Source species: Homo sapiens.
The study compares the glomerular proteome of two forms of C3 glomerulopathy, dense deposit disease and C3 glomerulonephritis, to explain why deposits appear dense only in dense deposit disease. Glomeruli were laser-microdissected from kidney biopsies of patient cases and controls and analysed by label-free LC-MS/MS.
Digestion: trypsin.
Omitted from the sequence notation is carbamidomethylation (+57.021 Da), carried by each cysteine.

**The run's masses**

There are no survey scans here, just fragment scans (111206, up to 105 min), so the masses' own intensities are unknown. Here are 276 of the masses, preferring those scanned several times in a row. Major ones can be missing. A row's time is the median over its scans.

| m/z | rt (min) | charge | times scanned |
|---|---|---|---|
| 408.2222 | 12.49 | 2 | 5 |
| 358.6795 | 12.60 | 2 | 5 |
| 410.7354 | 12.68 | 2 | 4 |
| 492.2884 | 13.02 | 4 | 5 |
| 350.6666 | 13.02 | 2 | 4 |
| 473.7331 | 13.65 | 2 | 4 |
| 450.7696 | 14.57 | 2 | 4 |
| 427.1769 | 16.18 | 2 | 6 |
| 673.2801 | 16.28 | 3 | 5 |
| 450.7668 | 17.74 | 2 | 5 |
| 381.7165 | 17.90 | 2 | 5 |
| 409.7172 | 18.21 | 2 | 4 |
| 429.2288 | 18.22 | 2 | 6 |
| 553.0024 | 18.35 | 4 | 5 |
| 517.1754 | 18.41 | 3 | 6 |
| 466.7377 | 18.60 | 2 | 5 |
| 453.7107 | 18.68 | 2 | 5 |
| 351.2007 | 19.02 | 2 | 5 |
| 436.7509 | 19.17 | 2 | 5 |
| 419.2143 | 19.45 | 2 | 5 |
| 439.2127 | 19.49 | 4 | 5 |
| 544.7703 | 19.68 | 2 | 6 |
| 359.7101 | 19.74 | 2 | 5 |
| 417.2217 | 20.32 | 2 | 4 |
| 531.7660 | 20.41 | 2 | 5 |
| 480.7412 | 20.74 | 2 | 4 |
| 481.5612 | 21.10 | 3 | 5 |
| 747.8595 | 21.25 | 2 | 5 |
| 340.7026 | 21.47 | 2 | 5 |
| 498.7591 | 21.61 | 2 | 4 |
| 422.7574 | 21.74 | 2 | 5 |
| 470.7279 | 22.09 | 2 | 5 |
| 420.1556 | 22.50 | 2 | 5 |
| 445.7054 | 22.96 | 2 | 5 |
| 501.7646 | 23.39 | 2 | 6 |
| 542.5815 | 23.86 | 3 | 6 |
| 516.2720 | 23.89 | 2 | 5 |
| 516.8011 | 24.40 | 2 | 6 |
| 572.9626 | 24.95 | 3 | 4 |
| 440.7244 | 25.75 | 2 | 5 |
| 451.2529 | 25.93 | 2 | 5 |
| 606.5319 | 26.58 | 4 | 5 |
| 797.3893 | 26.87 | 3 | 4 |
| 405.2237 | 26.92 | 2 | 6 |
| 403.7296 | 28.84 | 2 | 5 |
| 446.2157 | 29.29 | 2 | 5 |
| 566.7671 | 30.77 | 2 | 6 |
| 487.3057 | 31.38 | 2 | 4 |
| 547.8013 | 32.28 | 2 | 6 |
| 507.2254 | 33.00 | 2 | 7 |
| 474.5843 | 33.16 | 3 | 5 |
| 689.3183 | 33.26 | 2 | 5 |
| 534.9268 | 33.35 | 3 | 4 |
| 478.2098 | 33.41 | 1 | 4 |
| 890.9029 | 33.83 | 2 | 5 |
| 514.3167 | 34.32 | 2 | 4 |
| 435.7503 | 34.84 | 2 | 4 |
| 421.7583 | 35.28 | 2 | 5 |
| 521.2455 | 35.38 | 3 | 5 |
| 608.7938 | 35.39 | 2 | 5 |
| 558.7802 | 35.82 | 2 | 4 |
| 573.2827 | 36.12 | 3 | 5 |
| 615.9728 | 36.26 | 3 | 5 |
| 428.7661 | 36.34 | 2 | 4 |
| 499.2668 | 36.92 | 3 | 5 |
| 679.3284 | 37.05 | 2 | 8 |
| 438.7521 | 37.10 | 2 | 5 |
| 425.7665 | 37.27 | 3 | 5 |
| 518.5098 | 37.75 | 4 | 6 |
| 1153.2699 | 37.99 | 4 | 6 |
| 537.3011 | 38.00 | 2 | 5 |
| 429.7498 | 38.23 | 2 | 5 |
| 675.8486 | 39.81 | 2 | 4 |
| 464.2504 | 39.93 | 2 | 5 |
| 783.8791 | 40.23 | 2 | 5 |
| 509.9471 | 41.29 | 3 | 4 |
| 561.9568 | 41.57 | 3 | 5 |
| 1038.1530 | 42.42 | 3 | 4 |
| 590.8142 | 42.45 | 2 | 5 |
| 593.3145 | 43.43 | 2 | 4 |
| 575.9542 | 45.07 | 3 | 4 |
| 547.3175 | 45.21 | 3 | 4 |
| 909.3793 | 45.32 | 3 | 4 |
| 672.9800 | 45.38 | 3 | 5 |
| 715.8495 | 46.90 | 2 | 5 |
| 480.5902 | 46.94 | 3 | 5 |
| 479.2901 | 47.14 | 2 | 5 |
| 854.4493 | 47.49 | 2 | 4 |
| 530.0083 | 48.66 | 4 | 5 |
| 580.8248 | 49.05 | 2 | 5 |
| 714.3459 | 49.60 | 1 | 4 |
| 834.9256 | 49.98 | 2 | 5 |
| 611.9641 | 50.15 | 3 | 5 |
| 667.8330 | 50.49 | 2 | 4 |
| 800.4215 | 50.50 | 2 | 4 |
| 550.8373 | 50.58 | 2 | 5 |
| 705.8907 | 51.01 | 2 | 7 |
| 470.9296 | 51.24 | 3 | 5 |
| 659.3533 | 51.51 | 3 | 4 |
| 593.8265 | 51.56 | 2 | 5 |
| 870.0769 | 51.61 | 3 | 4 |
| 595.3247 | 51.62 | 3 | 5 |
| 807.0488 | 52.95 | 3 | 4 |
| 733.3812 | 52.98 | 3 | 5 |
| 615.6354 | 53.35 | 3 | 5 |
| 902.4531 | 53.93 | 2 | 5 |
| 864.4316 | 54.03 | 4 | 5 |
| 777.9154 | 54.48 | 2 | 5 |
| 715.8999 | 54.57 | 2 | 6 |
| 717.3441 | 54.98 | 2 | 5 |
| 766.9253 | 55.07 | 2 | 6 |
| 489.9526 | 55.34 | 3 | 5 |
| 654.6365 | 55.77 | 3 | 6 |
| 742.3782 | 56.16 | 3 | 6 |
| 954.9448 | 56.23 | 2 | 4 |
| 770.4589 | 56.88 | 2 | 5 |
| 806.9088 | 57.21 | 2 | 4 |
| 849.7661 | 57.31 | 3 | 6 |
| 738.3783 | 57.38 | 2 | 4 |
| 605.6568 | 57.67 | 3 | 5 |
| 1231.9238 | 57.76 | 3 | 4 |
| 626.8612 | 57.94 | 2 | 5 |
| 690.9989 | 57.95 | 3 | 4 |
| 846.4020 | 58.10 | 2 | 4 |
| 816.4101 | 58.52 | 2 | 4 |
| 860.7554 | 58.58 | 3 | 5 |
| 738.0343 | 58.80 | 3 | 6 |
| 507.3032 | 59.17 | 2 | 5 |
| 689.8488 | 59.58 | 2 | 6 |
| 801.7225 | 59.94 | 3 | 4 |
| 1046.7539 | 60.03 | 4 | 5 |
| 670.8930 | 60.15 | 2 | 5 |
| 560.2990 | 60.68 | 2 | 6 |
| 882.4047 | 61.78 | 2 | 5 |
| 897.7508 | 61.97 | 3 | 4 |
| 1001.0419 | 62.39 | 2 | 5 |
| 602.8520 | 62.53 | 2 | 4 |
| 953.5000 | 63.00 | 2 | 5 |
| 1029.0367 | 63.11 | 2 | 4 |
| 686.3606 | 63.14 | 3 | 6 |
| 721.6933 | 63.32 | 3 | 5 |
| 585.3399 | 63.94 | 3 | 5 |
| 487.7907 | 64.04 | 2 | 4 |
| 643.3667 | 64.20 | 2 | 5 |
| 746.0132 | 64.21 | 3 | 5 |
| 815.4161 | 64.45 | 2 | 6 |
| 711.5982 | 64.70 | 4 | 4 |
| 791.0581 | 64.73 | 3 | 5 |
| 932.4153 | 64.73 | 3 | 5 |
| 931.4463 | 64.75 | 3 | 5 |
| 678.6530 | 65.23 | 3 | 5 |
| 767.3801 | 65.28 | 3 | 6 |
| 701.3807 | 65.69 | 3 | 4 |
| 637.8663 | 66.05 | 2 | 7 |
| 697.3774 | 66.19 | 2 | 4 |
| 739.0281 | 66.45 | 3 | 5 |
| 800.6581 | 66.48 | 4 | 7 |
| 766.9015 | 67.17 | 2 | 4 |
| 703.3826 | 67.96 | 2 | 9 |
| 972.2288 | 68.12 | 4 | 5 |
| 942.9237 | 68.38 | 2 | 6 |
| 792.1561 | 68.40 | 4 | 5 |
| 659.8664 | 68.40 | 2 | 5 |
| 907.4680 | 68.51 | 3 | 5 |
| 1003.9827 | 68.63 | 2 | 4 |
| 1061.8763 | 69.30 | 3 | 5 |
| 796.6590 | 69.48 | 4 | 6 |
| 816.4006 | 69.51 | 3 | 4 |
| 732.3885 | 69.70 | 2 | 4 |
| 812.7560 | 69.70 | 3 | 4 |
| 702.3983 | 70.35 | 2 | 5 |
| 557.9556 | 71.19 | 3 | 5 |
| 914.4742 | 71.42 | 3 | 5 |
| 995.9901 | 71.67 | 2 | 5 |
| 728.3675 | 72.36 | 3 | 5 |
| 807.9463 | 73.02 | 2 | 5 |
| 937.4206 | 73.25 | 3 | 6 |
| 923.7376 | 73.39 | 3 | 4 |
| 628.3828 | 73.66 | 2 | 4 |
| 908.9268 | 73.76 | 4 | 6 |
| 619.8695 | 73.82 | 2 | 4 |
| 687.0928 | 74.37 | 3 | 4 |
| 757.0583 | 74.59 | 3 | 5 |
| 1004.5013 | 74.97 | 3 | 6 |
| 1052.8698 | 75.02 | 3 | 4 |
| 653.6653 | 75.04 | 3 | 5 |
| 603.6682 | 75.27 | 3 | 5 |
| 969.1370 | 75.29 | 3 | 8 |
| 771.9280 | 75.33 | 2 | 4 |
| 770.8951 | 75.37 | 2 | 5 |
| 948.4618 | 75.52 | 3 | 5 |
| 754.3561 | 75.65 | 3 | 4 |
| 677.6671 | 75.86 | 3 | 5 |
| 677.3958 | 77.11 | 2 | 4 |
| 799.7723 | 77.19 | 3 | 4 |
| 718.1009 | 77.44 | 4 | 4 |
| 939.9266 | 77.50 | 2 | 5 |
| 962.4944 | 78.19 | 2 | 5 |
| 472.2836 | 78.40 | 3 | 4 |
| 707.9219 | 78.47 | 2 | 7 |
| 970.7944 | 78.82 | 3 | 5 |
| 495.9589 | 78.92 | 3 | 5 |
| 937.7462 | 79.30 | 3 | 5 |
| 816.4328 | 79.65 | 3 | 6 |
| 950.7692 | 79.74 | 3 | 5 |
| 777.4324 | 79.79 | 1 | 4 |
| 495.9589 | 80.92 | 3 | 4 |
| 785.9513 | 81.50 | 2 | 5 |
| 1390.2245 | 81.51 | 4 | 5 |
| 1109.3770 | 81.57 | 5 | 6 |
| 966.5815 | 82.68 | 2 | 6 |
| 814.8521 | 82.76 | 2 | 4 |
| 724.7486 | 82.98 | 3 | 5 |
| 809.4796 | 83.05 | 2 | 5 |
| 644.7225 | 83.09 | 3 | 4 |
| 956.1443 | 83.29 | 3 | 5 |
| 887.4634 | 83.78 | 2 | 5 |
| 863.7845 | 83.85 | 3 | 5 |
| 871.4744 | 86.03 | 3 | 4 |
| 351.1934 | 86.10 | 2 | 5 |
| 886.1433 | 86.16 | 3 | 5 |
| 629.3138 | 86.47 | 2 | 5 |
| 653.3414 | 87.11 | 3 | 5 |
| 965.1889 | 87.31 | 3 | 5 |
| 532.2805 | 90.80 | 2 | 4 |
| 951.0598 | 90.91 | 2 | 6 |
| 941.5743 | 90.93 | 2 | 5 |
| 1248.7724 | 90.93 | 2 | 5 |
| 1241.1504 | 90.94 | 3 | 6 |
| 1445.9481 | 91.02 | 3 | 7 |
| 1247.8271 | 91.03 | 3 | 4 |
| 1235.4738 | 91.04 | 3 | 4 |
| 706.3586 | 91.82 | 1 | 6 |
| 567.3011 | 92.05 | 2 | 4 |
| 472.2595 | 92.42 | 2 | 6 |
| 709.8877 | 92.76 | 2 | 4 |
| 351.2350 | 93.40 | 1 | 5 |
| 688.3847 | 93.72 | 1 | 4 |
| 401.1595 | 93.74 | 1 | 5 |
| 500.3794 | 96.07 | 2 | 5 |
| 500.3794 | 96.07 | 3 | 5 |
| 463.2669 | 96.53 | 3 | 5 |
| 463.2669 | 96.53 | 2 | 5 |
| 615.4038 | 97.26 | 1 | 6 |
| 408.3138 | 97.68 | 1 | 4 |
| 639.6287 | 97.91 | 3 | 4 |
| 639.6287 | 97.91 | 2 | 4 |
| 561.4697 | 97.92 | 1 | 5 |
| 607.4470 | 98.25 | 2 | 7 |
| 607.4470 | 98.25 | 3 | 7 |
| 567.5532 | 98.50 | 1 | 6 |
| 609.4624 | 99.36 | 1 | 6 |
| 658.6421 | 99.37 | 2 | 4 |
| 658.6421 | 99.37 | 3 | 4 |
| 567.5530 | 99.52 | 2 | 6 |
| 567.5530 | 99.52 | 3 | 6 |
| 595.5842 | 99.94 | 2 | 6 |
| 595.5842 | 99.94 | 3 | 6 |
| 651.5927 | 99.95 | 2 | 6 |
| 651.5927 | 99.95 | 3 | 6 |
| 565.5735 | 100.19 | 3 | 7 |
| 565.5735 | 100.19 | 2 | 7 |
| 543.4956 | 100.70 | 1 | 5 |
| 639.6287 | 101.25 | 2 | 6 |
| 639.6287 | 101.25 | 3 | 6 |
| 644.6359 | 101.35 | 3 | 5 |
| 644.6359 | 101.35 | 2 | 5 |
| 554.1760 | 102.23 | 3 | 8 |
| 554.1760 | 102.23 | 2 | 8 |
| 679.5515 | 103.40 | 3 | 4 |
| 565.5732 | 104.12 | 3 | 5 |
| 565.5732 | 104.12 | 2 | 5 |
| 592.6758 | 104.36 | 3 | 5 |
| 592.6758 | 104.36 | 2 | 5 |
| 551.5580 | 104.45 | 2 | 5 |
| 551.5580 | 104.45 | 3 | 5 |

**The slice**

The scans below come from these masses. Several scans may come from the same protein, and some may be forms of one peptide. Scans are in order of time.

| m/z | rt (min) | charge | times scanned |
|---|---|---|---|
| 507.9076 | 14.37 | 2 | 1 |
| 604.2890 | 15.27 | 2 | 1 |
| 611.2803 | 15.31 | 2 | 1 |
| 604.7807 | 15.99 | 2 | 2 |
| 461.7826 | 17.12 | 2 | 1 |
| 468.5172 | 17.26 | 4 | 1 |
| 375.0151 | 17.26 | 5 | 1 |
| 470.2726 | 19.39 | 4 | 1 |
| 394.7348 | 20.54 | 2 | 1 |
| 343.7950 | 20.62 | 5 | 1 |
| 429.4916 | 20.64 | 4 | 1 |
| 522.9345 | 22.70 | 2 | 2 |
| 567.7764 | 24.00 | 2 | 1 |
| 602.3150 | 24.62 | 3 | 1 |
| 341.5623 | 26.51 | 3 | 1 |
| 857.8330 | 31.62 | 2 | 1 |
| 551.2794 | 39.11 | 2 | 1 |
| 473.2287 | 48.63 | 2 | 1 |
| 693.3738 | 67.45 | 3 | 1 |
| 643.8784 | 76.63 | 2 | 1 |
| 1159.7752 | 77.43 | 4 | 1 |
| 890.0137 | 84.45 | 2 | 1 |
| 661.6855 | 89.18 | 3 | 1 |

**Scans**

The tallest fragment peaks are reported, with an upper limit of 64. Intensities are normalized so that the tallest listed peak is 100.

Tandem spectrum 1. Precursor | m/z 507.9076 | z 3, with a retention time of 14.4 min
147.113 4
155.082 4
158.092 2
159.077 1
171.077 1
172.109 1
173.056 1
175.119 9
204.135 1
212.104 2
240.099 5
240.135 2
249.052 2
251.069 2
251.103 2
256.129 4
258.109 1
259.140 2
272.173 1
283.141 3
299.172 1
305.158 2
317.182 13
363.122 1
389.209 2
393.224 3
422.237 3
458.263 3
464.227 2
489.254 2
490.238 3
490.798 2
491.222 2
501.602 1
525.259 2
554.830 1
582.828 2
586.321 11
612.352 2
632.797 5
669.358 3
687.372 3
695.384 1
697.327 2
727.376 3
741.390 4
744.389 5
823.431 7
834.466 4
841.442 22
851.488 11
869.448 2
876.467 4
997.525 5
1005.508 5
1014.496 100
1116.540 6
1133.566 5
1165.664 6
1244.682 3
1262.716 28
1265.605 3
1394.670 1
Peak assignments: {"158.092": "y1-NH3", "175.119": "y1", "240.099": "b2-H2O", "258.109": "b2", "697.327": "y12(2+)", "876.467": "y8", "1005.508": "y9", "1116.540": "y10-NH3", "1133.566": "y10"}
Leading candidate: QEMQEVQSSRSGR, probable

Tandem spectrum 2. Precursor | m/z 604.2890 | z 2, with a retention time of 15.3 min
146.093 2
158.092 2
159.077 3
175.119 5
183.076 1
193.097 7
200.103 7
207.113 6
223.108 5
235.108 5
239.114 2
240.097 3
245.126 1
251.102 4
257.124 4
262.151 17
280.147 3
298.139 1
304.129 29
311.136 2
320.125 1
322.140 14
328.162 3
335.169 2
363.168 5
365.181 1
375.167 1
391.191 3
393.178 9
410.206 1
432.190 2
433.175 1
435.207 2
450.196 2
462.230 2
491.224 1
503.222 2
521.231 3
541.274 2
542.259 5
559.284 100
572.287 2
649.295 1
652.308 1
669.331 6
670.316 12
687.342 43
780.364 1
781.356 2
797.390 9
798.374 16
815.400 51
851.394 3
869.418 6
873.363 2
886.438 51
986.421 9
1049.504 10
Peak assignments: {"158.092": "y1-NH3", "159.077": "b2", "175.119": "y1", "200.103": "internal AQ", "207.113": "internal YA-CO", "223.108": "internal SY-CO", "235.108": "internal YA", "245.126": "y2-NH3", "251.102": "internal SY", "257.124": "internal QQ", "262.151": "y2", "280.147": "y5(2+)", "298.139": "internal PAE", "304.129": "b3-H2O", "322.140": "b3", "328.162": "internal AQQ", "335.169": "y6-H2O(2+)", "363.168": "internal YAQ", "365.181": "a4", "375.167": "b4-H2O", "391.191": "y3", "393.178": "b4", "435.207": "y8-NH3(2+)", "450.196": "internal SYAQ", "462.230": "y4", "491.224": "internal YAQQ", "503.222": "b5-H2O", "521.231": "b5", "541.274": "y5-H2O", "542.259": "y5-NH3", "559.284": "y5", "649.295": "b6", "669.331": "y6-H2O", "670.316": "y6-NH3", "687.342": "y6", "797.390": "y7-H2O", "798.374": "y7-NH3", "815.400": "y7", "869.418": "y8-NH3", "886.438": "y8", "1049.504": "y9"}
Leading candidate: ASYAQQPAESR, confident

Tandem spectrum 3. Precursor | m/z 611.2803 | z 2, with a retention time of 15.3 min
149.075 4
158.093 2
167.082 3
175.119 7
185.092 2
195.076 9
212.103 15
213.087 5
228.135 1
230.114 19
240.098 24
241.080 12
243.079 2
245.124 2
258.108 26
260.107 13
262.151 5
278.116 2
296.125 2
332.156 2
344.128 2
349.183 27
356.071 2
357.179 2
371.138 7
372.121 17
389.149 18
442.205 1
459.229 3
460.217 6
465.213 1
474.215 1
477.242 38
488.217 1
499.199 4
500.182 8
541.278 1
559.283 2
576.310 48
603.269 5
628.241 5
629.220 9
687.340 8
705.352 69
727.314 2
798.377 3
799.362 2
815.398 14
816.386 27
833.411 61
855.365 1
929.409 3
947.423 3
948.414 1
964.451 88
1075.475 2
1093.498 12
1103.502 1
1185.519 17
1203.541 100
Relative to scan 1, this peptide measures about 300.15 Da lighter. Recurring here: that scan's b2 and y1. Moved by the same mass: that scan's y8 to 576.310 (y5 here), y9 to 705.352 (y6 here), y10 to 833.411 (y7 here).
Peak assignments: {"158.093": "y1-NH3", "175.119": "y1", "228.135": "internal VQ", "230.114": "a2", "240.098": "b2-H2O", "241.080": "b2-NH3", "245.124": "y2-NH3", "258.108": "b2", "260.107": "internal MQ", "262.151": "y2", "332.156": "y3-NH3", "349.183": "y3", "357.179": "internal QEV", "371.138": "b3-H2O", "372.121": "b3-NH3", "389.149": "b3", "459.229": "y4-H2O", "460.217": "y4-NH3", "474.215": "y8-NH3(2+)", "477.242": "y4", "488.217": "internal MQEV", "499.199": "b4-H2O", "500.182": "b4-NH3", "559.283": "y5-NH3", "576.310": "y5", "628.241": "b5-H2O", "629.220": "b5-NH3", "687.340": "y6-H2O", "705.352": "y6", "727.314": "b6-H2O", "815.398": "y7-H2O", "816.386": "y7-NH3", "833.411": "y7", "855.365": "b7-H2O", "947.423": "y8-NH3", "964.451": "y8", "1075.475": "y9-H2O", "1093.498": "y9"}
Leading candidate: QEMQEVQSSR, confident

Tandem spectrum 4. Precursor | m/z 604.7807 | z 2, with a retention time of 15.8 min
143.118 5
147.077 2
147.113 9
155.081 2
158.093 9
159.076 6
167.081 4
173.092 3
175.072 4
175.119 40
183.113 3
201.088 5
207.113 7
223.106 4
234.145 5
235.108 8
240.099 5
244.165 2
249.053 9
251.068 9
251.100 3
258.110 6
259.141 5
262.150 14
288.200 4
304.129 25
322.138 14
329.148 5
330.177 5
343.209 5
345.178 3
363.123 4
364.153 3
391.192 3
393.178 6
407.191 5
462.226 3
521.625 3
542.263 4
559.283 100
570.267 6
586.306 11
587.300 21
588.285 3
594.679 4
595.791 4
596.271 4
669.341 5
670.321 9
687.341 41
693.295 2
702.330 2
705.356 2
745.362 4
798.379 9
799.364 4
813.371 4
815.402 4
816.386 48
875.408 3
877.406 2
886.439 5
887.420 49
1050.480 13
Relative to scan 2, the neutral mass is about 0.98 Da heavier. Shared peaks include scan 2's b3, b4, y1, y2, y3, y4, y5 and y6. Shifted by that mass: scan 2's y7 to 816.386, y8 to 887.420, y9 to 1050.480.
Peak assignments: {"158.093": "y1-NH3", "159.076": "b2", "173.092": "internal AQ[Deamidated]-CO", "175.119": "y1", "201.088": "internal AQ[Deamidated]", "207.113": "internal YA-CO", "223.106": "internal SY-CO", "235.108": "internal YA", "251.100": "internal SY", "258.110": "internal Q[Deamidated]Q", "262.150": "y2", "304.129": "b3-H2O", "322.138": "b3", "329.148": "internal AQ[Deamidated]Q", "391.192": "y3", "393.178": "b4", "462.226": "y4", "542.263": "y5-NH3", "559.283": "y5", "596.271": "parent-NH3(2+)", "669.341": "y6-H2O", "670.321": "y6-NH3", "687.341": "y6", "798.379": "y7-H2O", "799.364": "y7-NH3", "816.386": "y7", "887.420": "y8", "1050.480": "y9"}
Leading candidate: ASYAQ[Deamidated]QPAESR, confident

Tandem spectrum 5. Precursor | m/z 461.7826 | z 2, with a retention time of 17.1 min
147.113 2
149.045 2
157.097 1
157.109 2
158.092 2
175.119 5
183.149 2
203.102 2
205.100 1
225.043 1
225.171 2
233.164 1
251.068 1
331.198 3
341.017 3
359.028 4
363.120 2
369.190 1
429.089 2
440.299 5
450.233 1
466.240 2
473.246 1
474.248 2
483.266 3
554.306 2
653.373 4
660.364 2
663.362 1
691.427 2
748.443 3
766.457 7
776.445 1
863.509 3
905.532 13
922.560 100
Peak assignments: {"157.109": "y1-H2O", "158.092": "y1-NH3", "175.119": "y1", "369.190": "y4-NH3", "440.299": "b4", "466.240": "y5-NH3", "483.266": "y5", "554.306": "y6", "653.373": "y7", "691.427": "b7", "748.443": "b8", "766.457": "y8", "922.560": "parent"}
Leading candidate: RIVAPPGGR, confident

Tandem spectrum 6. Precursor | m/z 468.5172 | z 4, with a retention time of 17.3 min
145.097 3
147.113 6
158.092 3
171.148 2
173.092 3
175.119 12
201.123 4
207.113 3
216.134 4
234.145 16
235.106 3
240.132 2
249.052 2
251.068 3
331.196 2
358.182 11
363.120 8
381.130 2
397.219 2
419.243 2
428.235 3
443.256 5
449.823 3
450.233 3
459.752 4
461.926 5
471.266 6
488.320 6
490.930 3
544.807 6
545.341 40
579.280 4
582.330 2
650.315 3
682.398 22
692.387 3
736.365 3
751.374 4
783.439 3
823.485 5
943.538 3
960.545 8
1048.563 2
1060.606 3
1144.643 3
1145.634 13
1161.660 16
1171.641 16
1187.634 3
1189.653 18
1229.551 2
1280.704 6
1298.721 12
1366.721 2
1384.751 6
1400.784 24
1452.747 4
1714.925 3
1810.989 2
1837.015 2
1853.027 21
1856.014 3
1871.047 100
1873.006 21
Peak assignments: {"158.092": "y1-NH3", "175.119": "y1", "358.182": "b4", "397.219": "b11(3+)", "471.266": "b5", "488.320": "y4", "490.930": "b14(3+)", "544.807": "b10(2+)", "545.341": "y5", "682.398": "y6", "692.387": "y12-NH3(2+)", "783.439": "y7", "823.485": "b8", "960.545": "b9", "1048.563": "y9", "1161.660": "a11", "1171.641": "b11-H2O", "1187.634": "y10-NH3", "1189.653": "b11", "1366.721": "b13-NH3", "1400.784": "y12", "1452.747": "b14-H2O", "1714.925": "y16", "1871.047": "parent"}
Leading candidate: RGGSLPVRHQTHGSLLR, confident

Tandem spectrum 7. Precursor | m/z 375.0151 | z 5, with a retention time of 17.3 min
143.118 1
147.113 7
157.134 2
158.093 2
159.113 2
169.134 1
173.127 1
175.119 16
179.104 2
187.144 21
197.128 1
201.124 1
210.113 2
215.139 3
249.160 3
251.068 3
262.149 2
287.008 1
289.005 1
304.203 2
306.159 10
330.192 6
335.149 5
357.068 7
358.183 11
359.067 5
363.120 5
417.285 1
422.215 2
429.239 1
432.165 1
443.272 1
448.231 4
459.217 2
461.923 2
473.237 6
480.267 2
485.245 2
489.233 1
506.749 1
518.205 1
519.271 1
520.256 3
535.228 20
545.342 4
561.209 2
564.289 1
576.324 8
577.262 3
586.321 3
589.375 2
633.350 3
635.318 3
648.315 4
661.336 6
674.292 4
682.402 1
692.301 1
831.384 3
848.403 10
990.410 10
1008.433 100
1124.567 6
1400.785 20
The same neutral mass as scan 6, at another charge and at about the same time. Shared peaks include that scan's b4, y1, y5, y6 and y12.
Peak assignments: {"158.093": "y1-NH3", "175.119": "y1", "358.183": "b4", "461.923": "b13(3+)", "545.342": "y5", "586.321": "b11-H2O(2+)", "682.402": "y6", "1400.785": "y12"}
Leading candidate: RGGSLPVRHQTHGSLLR, probable
Likely co-fragmented peptide: LCRDELCR, charge 3, m/z 374.51; its peaks: y2 335.149, y3 448.231, b5 674.292, y5 692.301, y6 848.403, y7 1008.433

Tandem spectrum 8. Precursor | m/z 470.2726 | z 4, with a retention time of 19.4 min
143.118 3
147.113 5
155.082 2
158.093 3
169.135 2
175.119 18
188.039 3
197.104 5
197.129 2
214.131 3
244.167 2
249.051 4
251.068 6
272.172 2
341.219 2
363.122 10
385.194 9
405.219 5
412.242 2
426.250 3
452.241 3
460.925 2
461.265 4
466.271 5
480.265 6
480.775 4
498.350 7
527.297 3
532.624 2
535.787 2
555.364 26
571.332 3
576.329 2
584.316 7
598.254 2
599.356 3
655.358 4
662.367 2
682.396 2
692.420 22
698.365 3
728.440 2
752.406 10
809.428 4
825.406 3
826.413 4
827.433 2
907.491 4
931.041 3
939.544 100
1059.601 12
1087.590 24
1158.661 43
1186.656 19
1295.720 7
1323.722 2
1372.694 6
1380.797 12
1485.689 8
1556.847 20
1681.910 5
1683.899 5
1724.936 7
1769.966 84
Peak assignments: {"158.093": "y1-NH3", "175.119": "y1", "197.104": "b2-NH3", "214.131": "b2", "385.194": "b4", "460.925": "b13(3+)", "480.265": "b9(2+)", "535.787": "b10-NH3(2+)", "555.364": "y5", "662.367": "b12(2+)", "682.396": "y12-NH3(2+)", "692.420": "y6", "939.544": "parent(2+)", "1059.601": "a10", "1087.590": "b10", "1158.661": "a11", "1186.656": "b11", "1295.720": "a12", "1323.722": "b12", "1380.797": "y12"}
Leading candidate: RGGNLPARHQVHGPLLR, confident

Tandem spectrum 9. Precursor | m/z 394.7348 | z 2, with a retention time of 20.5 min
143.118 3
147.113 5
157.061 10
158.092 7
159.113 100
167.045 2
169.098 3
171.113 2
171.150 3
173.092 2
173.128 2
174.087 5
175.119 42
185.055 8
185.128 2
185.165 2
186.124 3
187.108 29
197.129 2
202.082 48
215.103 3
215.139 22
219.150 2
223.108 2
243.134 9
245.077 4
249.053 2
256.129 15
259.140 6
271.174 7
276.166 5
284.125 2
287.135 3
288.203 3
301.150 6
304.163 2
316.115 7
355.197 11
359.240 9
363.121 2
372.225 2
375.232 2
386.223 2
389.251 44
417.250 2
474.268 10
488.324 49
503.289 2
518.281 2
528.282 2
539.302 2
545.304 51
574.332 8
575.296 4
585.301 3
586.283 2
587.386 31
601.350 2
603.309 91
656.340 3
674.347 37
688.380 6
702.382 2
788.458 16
Peak assignments: {"158.092": "y1-NH3", "174.087": "a2", "175.119": "y1", "185.055": "b2-NH3", "202.082": "b2", "259.140": "y2-NH3", "276.166": "y2", "284.125": "b3-NH3", "301.150": "b3", "372.225": "y3-NH3", "386.223": "parent-NH3(2+)", "389.251": "y3", "488.324": "y4", "587.386": "y5", "788.458": "parent"}
Leading candidate: SNVVITR, confident

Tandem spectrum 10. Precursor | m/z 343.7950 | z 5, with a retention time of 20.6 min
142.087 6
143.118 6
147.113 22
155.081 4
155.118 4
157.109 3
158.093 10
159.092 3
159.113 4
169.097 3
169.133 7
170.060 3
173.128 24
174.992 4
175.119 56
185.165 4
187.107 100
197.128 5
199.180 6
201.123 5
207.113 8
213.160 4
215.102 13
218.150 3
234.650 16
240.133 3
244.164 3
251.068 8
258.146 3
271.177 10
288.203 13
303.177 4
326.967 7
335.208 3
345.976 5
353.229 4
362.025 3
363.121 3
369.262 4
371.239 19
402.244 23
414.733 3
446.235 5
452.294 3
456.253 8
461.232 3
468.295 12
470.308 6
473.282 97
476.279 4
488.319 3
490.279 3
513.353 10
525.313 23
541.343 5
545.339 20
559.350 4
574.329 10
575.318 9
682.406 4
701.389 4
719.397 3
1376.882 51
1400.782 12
Compared with scan 7, the neutral mass is about 156.10 Da lighter. The peaks in common include scan 7's y1, y5, y6 and y12.
Peak assignments: {"157.109": "y1-H2O", "158.093": "y1-NH3", "175.119": "y1", "271.177": "y2-NH3", "288.203": "y2", "456.253": "y8(2+)", "470.308": "y4-H2O", "488.319": "y4", "545.339": "y5", "682.406": "y6", "1400.782": "y12"}
Leading candidate: GGSLPVRHQTHGSLLR, probable

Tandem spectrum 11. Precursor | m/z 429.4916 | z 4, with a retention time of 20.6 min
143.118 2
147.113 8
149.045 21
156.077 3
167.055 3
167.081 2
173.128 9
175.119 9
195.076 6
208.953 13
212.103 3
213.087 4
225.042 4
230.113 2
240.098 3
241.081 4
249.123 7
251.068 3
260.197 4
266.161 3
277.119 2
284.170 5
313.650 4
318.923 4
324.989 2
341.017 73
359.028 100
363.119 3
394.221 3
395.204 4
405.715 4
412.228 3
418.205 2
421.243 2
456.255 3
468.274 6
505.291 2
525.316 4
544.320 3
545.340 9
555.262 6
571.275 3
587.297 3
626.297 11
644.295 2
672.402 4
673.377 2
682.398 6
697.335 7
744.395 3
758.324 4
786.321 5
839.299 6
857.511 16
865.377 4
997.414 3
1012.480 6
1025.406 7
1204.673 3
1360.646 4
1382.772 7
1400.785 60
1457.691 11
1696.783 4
The same neutral mass as scan 10, in a different charge state and at about the same time. The peaks in common include that scan's y1, y5, y6, y8(2+) and y12.
Peak assignments: {"175.119": "y1", "456.255": "y8(2+)", "505.291": "y13(3+)", "545.340": "y5", "682.398": "y6", "1204.673": "y10", "1382.772": "y12-H2O", "1400.785": "y12"}
Leading candidate: GGSLPVRHQTHGSLLR, probable

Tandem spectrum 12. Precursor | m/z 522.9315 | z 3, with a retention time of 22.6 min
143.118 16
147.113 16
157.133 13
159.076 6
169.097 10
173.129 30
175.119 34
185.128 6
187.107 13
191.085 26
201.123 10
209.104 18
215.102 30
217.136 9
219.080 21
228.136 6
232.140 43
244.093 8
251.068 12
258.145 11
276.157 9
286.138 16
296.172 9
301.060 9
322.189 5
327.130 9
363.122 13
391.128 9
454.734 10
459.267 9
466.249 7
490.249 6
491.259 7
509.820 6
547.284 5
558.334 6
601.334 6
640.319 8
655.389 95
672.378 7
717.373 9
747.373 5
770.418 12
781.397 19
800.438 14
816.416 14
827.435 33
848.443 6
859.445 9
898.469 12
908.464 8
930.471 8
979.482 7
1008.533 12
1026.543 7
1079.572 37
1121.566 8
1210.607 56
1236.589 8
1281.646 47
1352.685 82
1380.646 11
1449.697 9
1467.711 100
Peak assignments: {"173.129": "internal SI-CO", "175.119": "y1", "187.107": "a2", "201.123": "internal SI", "215.102": "b2", "232.140": "y2", "258.145": "a3", "286.138": "b3", "547.284": "y5", "781.397": "y7", "1008.533": "y9", "1079.572": "y10", "1210.607": "y11", "1281.646": "y12", "1352.685": "y13", "1449.697": "y14-H2O", "1467.711": "y14"}
Leading candidate: VDAAMAARPHSIDGR, confident

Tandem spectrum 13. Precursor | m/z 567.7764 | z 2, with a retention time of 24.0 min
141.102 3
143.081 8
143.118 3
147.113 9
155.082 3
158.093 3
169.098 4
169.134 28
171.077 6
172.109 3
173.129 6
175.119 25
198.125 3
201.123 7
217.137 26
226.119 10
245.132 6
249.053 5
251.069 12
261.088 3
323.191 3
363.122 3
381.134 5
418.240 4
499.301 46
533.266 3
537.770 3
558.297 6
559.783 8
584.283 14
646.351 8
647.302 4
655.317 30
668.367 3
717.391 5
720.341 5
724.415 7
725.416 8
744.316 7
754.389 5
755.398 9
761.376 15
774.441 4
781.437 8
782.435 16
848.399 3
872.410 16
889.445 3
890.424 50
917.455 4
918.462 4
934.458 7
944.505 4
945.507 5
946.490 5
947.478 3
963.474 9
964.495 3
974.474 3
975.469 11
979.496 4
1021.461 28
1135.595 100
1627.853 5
Peak assignments: {"147.113": "y1", "217.137": "a2", "245.132": "b2", "418.240": "y3", "533.266": "y4", "646.351": "y5", "761.376": "y6", "872.410": "y7-H2O", "890.424": "y7", "1021.461": "y8"}
Leading candidate: LMEDLDRN[Deamidated]K, likely or LMEDLDR[Deamidated]NK, unlikely
The fragments leave the site open.

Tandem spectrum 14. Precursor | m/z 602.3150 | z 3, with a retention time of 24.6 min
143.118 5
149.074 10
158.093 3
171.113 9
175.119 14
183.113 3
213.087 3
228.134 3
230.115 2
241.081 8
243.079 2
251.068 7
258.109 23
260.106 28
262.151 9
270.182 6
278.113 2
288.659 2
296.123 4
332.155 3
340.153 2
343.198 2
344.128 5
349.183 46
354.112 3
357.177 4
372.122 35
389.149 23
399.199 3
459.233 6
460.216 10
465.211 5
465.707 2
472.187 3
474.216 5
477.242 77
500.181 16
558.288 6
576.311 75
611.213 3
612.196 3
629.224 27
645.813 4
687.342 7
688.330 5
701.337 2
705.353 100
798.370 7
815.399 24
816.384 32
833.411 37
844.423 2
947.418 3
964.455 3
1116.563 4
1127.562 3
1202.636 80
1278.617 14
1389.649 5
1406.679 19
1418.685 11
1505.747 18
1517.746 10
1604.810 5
Peak assignments: {"158.093": "y1-NH3", "175.119": "y1", "228.134": "internal VQ", "230.115": "internal QE-CO", "258.109": "internal QE", "260.106": "internal MQ", "262.151": "y2", "288.659": "y5(2+)", "332.155": "y3-NH3", "349.183": "y3", "357.177": "internal QEV", "389.149": "internal QEM", "459.233": "y4-H2O", "460.216": "y4-NH3", "474.216": "y8-NH3(2+)", "477.242": "y4", "576.311": "y5", "687.342": "y6-H2O", "688.330": "y6-NH3", "705.353": "y6", "815.399": "y7-H2O", "816.384": "y7-NH3", "833.411": "y7", "947.418": "y8-NH3", "964.455": "y8"}
Leading candidate: K[Methyl]ALSR[Methyl]QEMQEVQSSR, possible or K[Methyl]ALSRQE[Methyl]MQEVQSSR, possible
The fragments leave the site open.

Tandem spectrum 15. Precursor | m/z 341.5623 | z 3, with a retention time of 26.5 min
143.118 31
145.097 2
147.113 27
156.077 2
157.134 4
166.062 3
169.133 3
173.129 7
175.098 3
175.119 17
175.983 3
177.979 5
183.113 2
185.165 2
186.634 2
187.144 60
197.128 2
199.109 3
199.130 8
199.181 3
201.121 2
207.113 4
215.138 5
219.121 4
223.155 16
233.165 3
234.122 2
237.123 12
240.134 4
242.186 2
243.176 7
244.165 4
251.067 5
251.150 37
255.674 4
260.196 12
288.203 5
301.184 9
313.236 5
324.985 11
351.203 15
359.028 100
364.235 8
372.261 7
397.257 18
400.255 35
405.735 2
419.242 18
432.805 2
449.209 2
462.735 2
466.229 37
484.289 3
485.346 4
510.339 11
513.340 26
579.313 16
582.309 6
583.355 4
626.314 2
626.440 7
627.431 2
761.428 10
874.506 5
Peak assignments: {"147.113": "y1", "199.130": "y3(2+)", "242.186": "y2-H2O", "255.674": "y4(2+)", "260.196": "y2", "301.184": "b3", "364.235": "internal ILH", "372.261": "a4", "397.257": "y3", "400.255": "b4", "432.805": "y7(2+)", "485.346": "a5", "510.339": "y4", "513.340": "b5"}
Leading candidate: GTK[Methyl]VILHLK, probable

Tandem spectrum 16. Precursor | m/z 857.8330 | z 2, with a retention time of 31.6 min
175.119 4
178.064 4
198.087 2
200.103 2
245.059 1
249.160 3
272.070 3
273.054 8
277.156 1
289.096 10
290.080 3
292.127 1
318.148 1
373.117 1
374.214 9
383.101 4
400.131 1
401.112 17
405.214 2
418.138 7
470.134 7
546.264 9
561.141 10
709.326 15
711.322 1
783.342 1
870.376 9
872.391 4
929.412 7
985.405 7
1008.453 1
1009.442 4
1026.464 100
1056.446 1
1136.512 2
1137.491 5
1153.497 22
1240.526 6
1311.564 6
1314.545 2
Peak assignments: {"175.119": "y1", "200.103": "internal AQ", "272.070": "b2-H2O", "289.096": "internal CQ", "290.080": "b2", "318.148": "internal PGY", "373.117": "a3", "374.214": "y3", "383.101": "b3-H2O", "400.131": "internal Q[Ammonia-loss]CQ", "401.112": "b3", "546.264": "y5", "561.141": "b4", "709.326": "y6", "872.391": "y7", "929.412": "y8", "1008.453": "y9-H2O", "1009.442": "y9-NH3", "1026.464": "y9", "1136.512": "y10-H2O", "1137.491": "y10-NH3", "1314.545": "y11"}
Leading candidate: CEQ[Ammonia-loss]CQPGYYGDAQR, likely

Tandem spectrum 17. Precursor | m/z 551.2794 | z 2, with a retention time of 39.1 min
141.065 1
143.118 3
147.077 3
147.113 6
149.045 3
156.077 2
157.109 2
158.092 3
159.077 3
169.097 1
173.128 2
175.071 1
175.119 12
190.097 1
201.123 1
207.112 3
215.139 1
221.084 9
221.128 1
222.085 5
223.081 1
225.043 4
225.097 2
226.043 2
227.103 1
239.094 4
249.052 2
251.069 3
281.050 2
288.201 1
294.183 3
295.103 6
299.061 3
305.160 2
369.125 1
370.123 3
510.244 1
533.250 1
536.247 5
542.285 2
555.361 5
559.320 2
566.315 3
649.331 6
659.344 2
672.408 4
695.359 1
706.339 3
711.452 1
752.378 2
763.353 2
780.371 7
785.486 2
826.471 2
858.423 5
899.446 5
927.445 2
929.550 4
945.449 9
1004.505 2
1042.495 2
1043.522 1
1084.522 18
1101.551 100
Peak assignments: {"157.109": "y1-H2O", "158.092": "y1-NH3", "175.119": "y1", "305.160": "y2-NH3", "536.247": "b4", "566.315": "y4", "649.331": "b5", "695.359": "y5", "752.378": "a6", "763.353": "b6-NH3", "780.371": "b6", "858.423": "y6", "899.446": "a7", "927.445": "b7", "945.449": "y7", "1101.551": "parent"}
Leading candidate: RSYEIMFR, confident

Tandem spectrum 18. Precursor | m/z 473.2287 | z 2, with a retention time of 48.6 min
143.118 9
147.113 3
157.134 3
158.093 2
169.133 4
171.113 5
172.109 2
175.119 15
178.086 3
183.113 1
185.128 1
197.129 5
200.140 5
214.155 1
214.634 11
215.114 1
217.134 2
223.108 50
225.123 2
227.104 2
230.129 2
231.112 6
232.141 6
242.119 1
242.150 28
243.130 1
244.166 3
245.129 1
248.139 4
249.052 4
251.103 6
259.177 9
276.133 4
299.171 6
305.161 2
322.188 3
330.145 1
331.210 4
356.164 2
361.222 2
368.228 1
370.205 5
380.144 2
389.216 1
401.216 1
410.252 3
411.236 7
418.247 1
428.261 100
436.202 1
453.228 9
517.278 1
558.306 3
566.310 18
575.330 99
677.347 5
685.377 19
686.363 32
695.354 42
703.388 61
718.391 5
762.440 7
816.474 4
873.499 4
Relative to scan 17, the neutral mass is about 156.10 Da lighter. Recurring here: scan 17's y1, y4 and y5. Shifted by that mass: scan 17's b4 to 380.144 (b3 here).
Peak assignments: {"158.093": "y1-NH3", "175.119": "y1", "223.108": "a2", "251.103": "b2", "305.161": "y2-NH3", "322.188": "y2", "380.144": "b3", "436.202": "y3-NH3", "453.228": "y3", "566.310": "y4", "677.347": "y5-H2O", "695.354": "y5"}
Leading candidate: SYEIMFR, confident

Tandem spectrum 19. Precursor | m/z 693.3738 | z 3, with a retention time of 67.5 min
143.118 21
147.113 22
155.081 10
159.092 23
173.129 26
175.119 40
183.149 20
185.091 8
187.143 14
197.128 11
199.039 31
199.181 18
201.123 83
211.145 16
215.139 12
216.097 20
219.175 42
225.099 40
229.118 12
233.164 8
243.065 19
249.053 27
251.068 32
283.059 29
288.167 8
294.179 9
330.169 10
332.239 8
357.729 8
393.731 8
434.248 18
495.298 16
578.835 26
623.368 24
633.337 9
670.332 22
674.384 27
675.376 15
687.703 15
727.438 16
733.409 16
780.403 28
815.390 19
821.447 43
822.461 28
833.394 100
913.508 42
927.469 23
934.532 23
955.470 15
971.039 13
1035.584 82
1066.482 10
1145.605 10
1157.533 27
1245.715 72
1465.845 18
Peak assignments: {"175.119": "y1", "225.099": "b2", "623.368": "y10(2+)", "670.332": "b6", "674.384": "y5", "687.703": "parent-NH3(3+)", "733.409": "y12(2+)", "815.390": "b7-H2O", "821.447": "y6", "833.394": "b7", "934.532": "y7", "971.039": "y16(2+)", "1035.584": "y8", "1245.715": "y10"}
Leading candidate: HSQFIGYPITLFVEK[Methyl]ER, likely or HSQFIGYPITLFVE[Methyl]KER, unlikely or HSQFIGYPITLFVEKE[Methyl]R, unlikely
The fragments leave the site open.

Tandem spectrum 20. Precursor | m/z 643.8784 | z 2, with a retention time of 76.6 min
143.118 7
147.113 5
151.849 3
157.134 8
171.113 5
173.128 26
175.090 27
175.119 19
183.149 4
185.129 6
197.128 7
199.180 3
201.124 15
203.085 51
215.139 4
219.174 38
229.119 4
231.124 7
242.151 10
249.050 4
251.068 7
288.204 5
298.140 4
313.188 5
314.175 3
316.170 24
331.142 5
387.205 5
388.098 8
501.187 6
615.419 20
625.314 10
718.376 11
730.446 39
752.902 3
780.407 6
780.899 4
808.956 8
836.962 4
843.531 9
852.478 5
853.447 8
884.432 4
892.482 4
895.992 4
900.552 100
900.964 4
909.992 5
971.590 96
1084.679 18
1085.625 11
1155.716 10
Peak assignments: {"143.118": "internal GI-CO", "157.134": "internal AL-CO", "171.113": "internal GI", "175.090": "a2", "175.119": "y1", "185.129": "internal AL", "197.128": "internal TL-H2O", "201.124": "internal ID-CO", "203.085": "b2", "215.139": "internal TL", "229.119": "internal ID", "242.151": "internal LAG", "288.204": "y2", "313.188": "internal ALAG", "316.170": "b3", "387.205": "b4", "615.419": "y5", "730.446": "y6", "843.531": "y7", "900.552": "y8", "971.590": "y9", "1084.679": "y10", "1155.716": "y11"}
Leading candidate: MALAGIDTLLIR, confident

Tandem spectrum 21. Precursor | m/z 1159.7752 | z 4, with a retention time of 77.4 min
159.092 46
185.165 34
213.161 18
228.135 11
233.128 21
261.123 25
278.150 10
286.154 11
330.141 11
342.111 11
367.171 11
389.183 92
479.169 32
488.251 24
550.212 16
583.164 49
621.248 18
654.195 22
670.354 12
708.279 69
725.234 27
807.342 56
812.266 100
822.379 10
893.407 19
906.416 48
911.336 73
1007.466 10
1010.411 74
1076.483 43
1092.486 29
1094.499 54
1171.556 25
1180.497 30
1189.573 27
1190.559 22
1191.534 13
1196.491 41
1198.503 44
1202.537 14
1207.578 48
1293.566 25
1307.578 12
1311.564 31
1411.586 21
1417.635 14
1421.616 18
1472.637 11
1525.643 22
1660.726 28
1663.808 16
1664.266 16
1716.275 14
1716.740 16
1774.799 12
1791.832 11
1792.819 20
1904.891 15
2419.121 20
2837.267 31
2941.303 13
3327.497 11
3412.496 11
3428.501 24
Peak assignments: none made
Leading candidate: unassigned

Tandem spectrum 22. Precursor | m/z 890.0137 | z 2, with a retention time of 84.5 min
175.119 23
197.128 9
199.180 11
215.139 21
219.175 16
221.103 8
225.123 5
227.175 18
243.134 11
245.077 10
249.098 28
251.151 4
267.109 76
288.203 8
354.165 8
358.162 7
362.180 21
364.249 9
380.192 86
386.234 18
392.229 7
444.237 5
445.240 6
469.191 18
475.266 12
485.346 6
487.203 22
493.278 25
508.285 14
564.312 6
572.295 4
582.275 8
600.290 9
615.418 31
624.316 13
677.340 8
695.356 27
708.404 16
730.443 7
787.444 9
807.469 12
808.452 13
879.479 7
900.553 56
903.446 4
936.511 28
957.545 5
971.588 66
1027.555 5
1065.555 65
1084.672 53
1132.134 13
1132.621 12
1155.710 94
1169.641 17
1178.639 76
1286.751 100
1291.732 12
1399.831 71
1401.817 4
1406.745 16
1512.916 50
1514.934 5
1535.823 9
Relative to scan 20, the neutral mass is about 492.27 Da heavier. Shared peaks include scan 20's y1, y2, y5, y6, y8, y9, y10 and y11. Moved by the same mass: that scan's b2 to 695.356 (b6 here), b4 to 879.479 (b8 here).
Peak assignments: {"175.119": "y1", "197.128": "internal TL-H2O", "199.180": "internal LL-CO", "215.139": "internal TL", "227.175": "internal LL", "249.098": "b2-H2O", "251.151": "internal HL", "267.109": "b2", "288.203": "y2", "362.180": "b3-H2O", "380.192": "b3", "475.266": "b4-H2O", "493.278": "b4", "615.418": "y5", "624.316": "b5", "677.340": "b6-H2O", "695.356": "b6", "730.443": "y6", "879.479": "b8", "900.553": "y8", "971.588": "y9", "1084.672": "y10", "1155.710": "y11", "1286.751": "y12", "1399.831": "y13", "1512.916": "y14"}
Leading candidate: EHLLMALAGIDTLLIR, confident
Likely co-fragmented peptide: EIEDIIEEVTVGYIR, charge 2, m/z 889.46; its peaks: b2 243.134, b4 487.203, y4 508.285, b5 600.290, y6 708.404, y7 807.469, y8 936.511, y9 1065.555, y10 1178.639, y11 1291.732, y12 1406.745

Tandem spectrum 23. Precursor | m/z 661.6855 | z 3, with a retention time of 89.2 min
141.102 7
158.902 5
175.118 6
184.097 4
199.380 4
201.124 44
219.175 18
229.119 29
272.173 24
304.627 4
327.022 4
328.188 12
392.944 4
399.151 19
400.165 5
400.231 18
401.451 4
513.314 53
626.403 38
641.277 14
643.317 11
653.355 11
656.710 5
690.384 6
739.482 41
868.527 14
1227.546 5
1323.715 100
Peak assignments: {"175.118": "y1", "201.124": "a2", "229.119": "b2", "272.173": "y2", "328.188": "b3", "399.151": "internal PADD", "400.231": "y3", "513.314": "y4", "626.403": "y5", "641.277": "internal PADDLE", "690.384": "y12(2+)", "739.482": "y6", "868.527": "y7"}
Leading candidate: DLVEFPADDLELLLQPR, confident

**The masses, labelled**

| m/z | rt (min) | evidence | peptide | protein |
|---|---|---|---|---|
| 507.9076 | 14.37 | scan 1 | QEMQEVQSSRSGR | HNRNPA2B1 |
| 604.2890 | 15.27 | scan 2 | ASYAQQPAESR | HSPG2 |
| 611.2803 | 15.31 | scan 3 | QEMQEVQSSR | HNRNPA2B1 |
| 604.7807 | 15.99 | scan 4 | ASYAQ[Deamidated]QPAESR | HSPG2 |
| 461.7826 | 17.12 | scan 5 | RIVAPPGGR | DPYSL2 (or a close relative) |
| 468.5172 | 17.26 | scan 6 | RGGSLPVRHQTHGSLLR | HSPG2 |
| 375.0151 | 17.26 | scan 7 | RGGSLPVRHQTHGSLLR | HSPG2 |
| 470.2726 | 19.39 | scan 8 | RGGNLPARHQVHGPLLR | HSPG2 |
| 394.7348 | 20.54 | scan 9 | SNVVITR | KTN1 |
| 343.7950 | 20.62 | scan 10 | GGSLPVRHQTHGSLLR | HSPG2 |
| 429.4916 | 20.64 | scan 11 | GGSLPVRHQTHGSLLR | HSPG2 |
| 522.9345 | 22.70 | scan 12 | VDAAMAARPHSIDGR | HNRNPA2B1 |
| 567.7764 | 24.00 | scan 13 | LMEDLDRN[Deamidated]K (site uncertain) | S100A6 |
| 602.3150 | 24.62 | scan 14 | K[Methyl]ALSR[Methyl]QEMQEVQSSR (site uncertain) | HNRNPA2B1 |
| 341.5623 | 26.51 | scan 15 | GTK[Methyl]VILHLK | HSP90AA1 (or a close relative) |
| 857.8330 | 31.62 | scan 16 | CEQ[Ammonia-loss]CQPGYYGDAQR (uncertain) | HSPG2, if the peptide is right |
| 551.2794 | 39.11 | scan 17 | RSYEIMFR | HSPG2 |
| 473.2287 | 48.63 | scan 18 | SYEIMFR | HSPG2 |
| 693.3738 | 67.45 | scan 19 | HSQFIGYPITLFVEK[Methyl]ER (site uncertain) | HSP90AA1 |
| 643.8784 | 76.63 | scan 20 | MALAGIDTLLIR | HSPG2 |
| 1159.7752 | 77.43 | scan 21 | unknown | - |
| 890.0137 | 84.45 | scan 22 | EHLLMALAGIDTLLIR | HSPG2 |
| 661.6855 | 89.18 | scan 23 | DLVEFPADDLELLLQPR | DOCK6 |

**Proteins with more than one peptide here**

- Scans 1, 3, 12 and 14: 4 peptides of Heterogeneous nuclear ribonucleoproteins A2/B1 (HNRNPA2B1, P22626). These scans cover residues 75-89 and 186-203 of its 353 residues.
- Scans 2, 4, 6, 7, 8, 10, 11, 17, 18, 20 and 22: 8 peptides of Basement membrane-specific heparan sulfate proteoglycan core protein (HSPG2, P98160). These scans cover residues 1075-1101, 1457-1464, 2377-2393 and 2863-2879 of its 4391 residues. Scan 16 may belong here too.
- Scans 15 and 19: 2 peptides of Heat shock protein HSP 90-alpha (HSP90AA1, P07900). These scans cover residues 183-191 and 210-226 of its 732 residues. 1 of the peptides could also come from a close relative.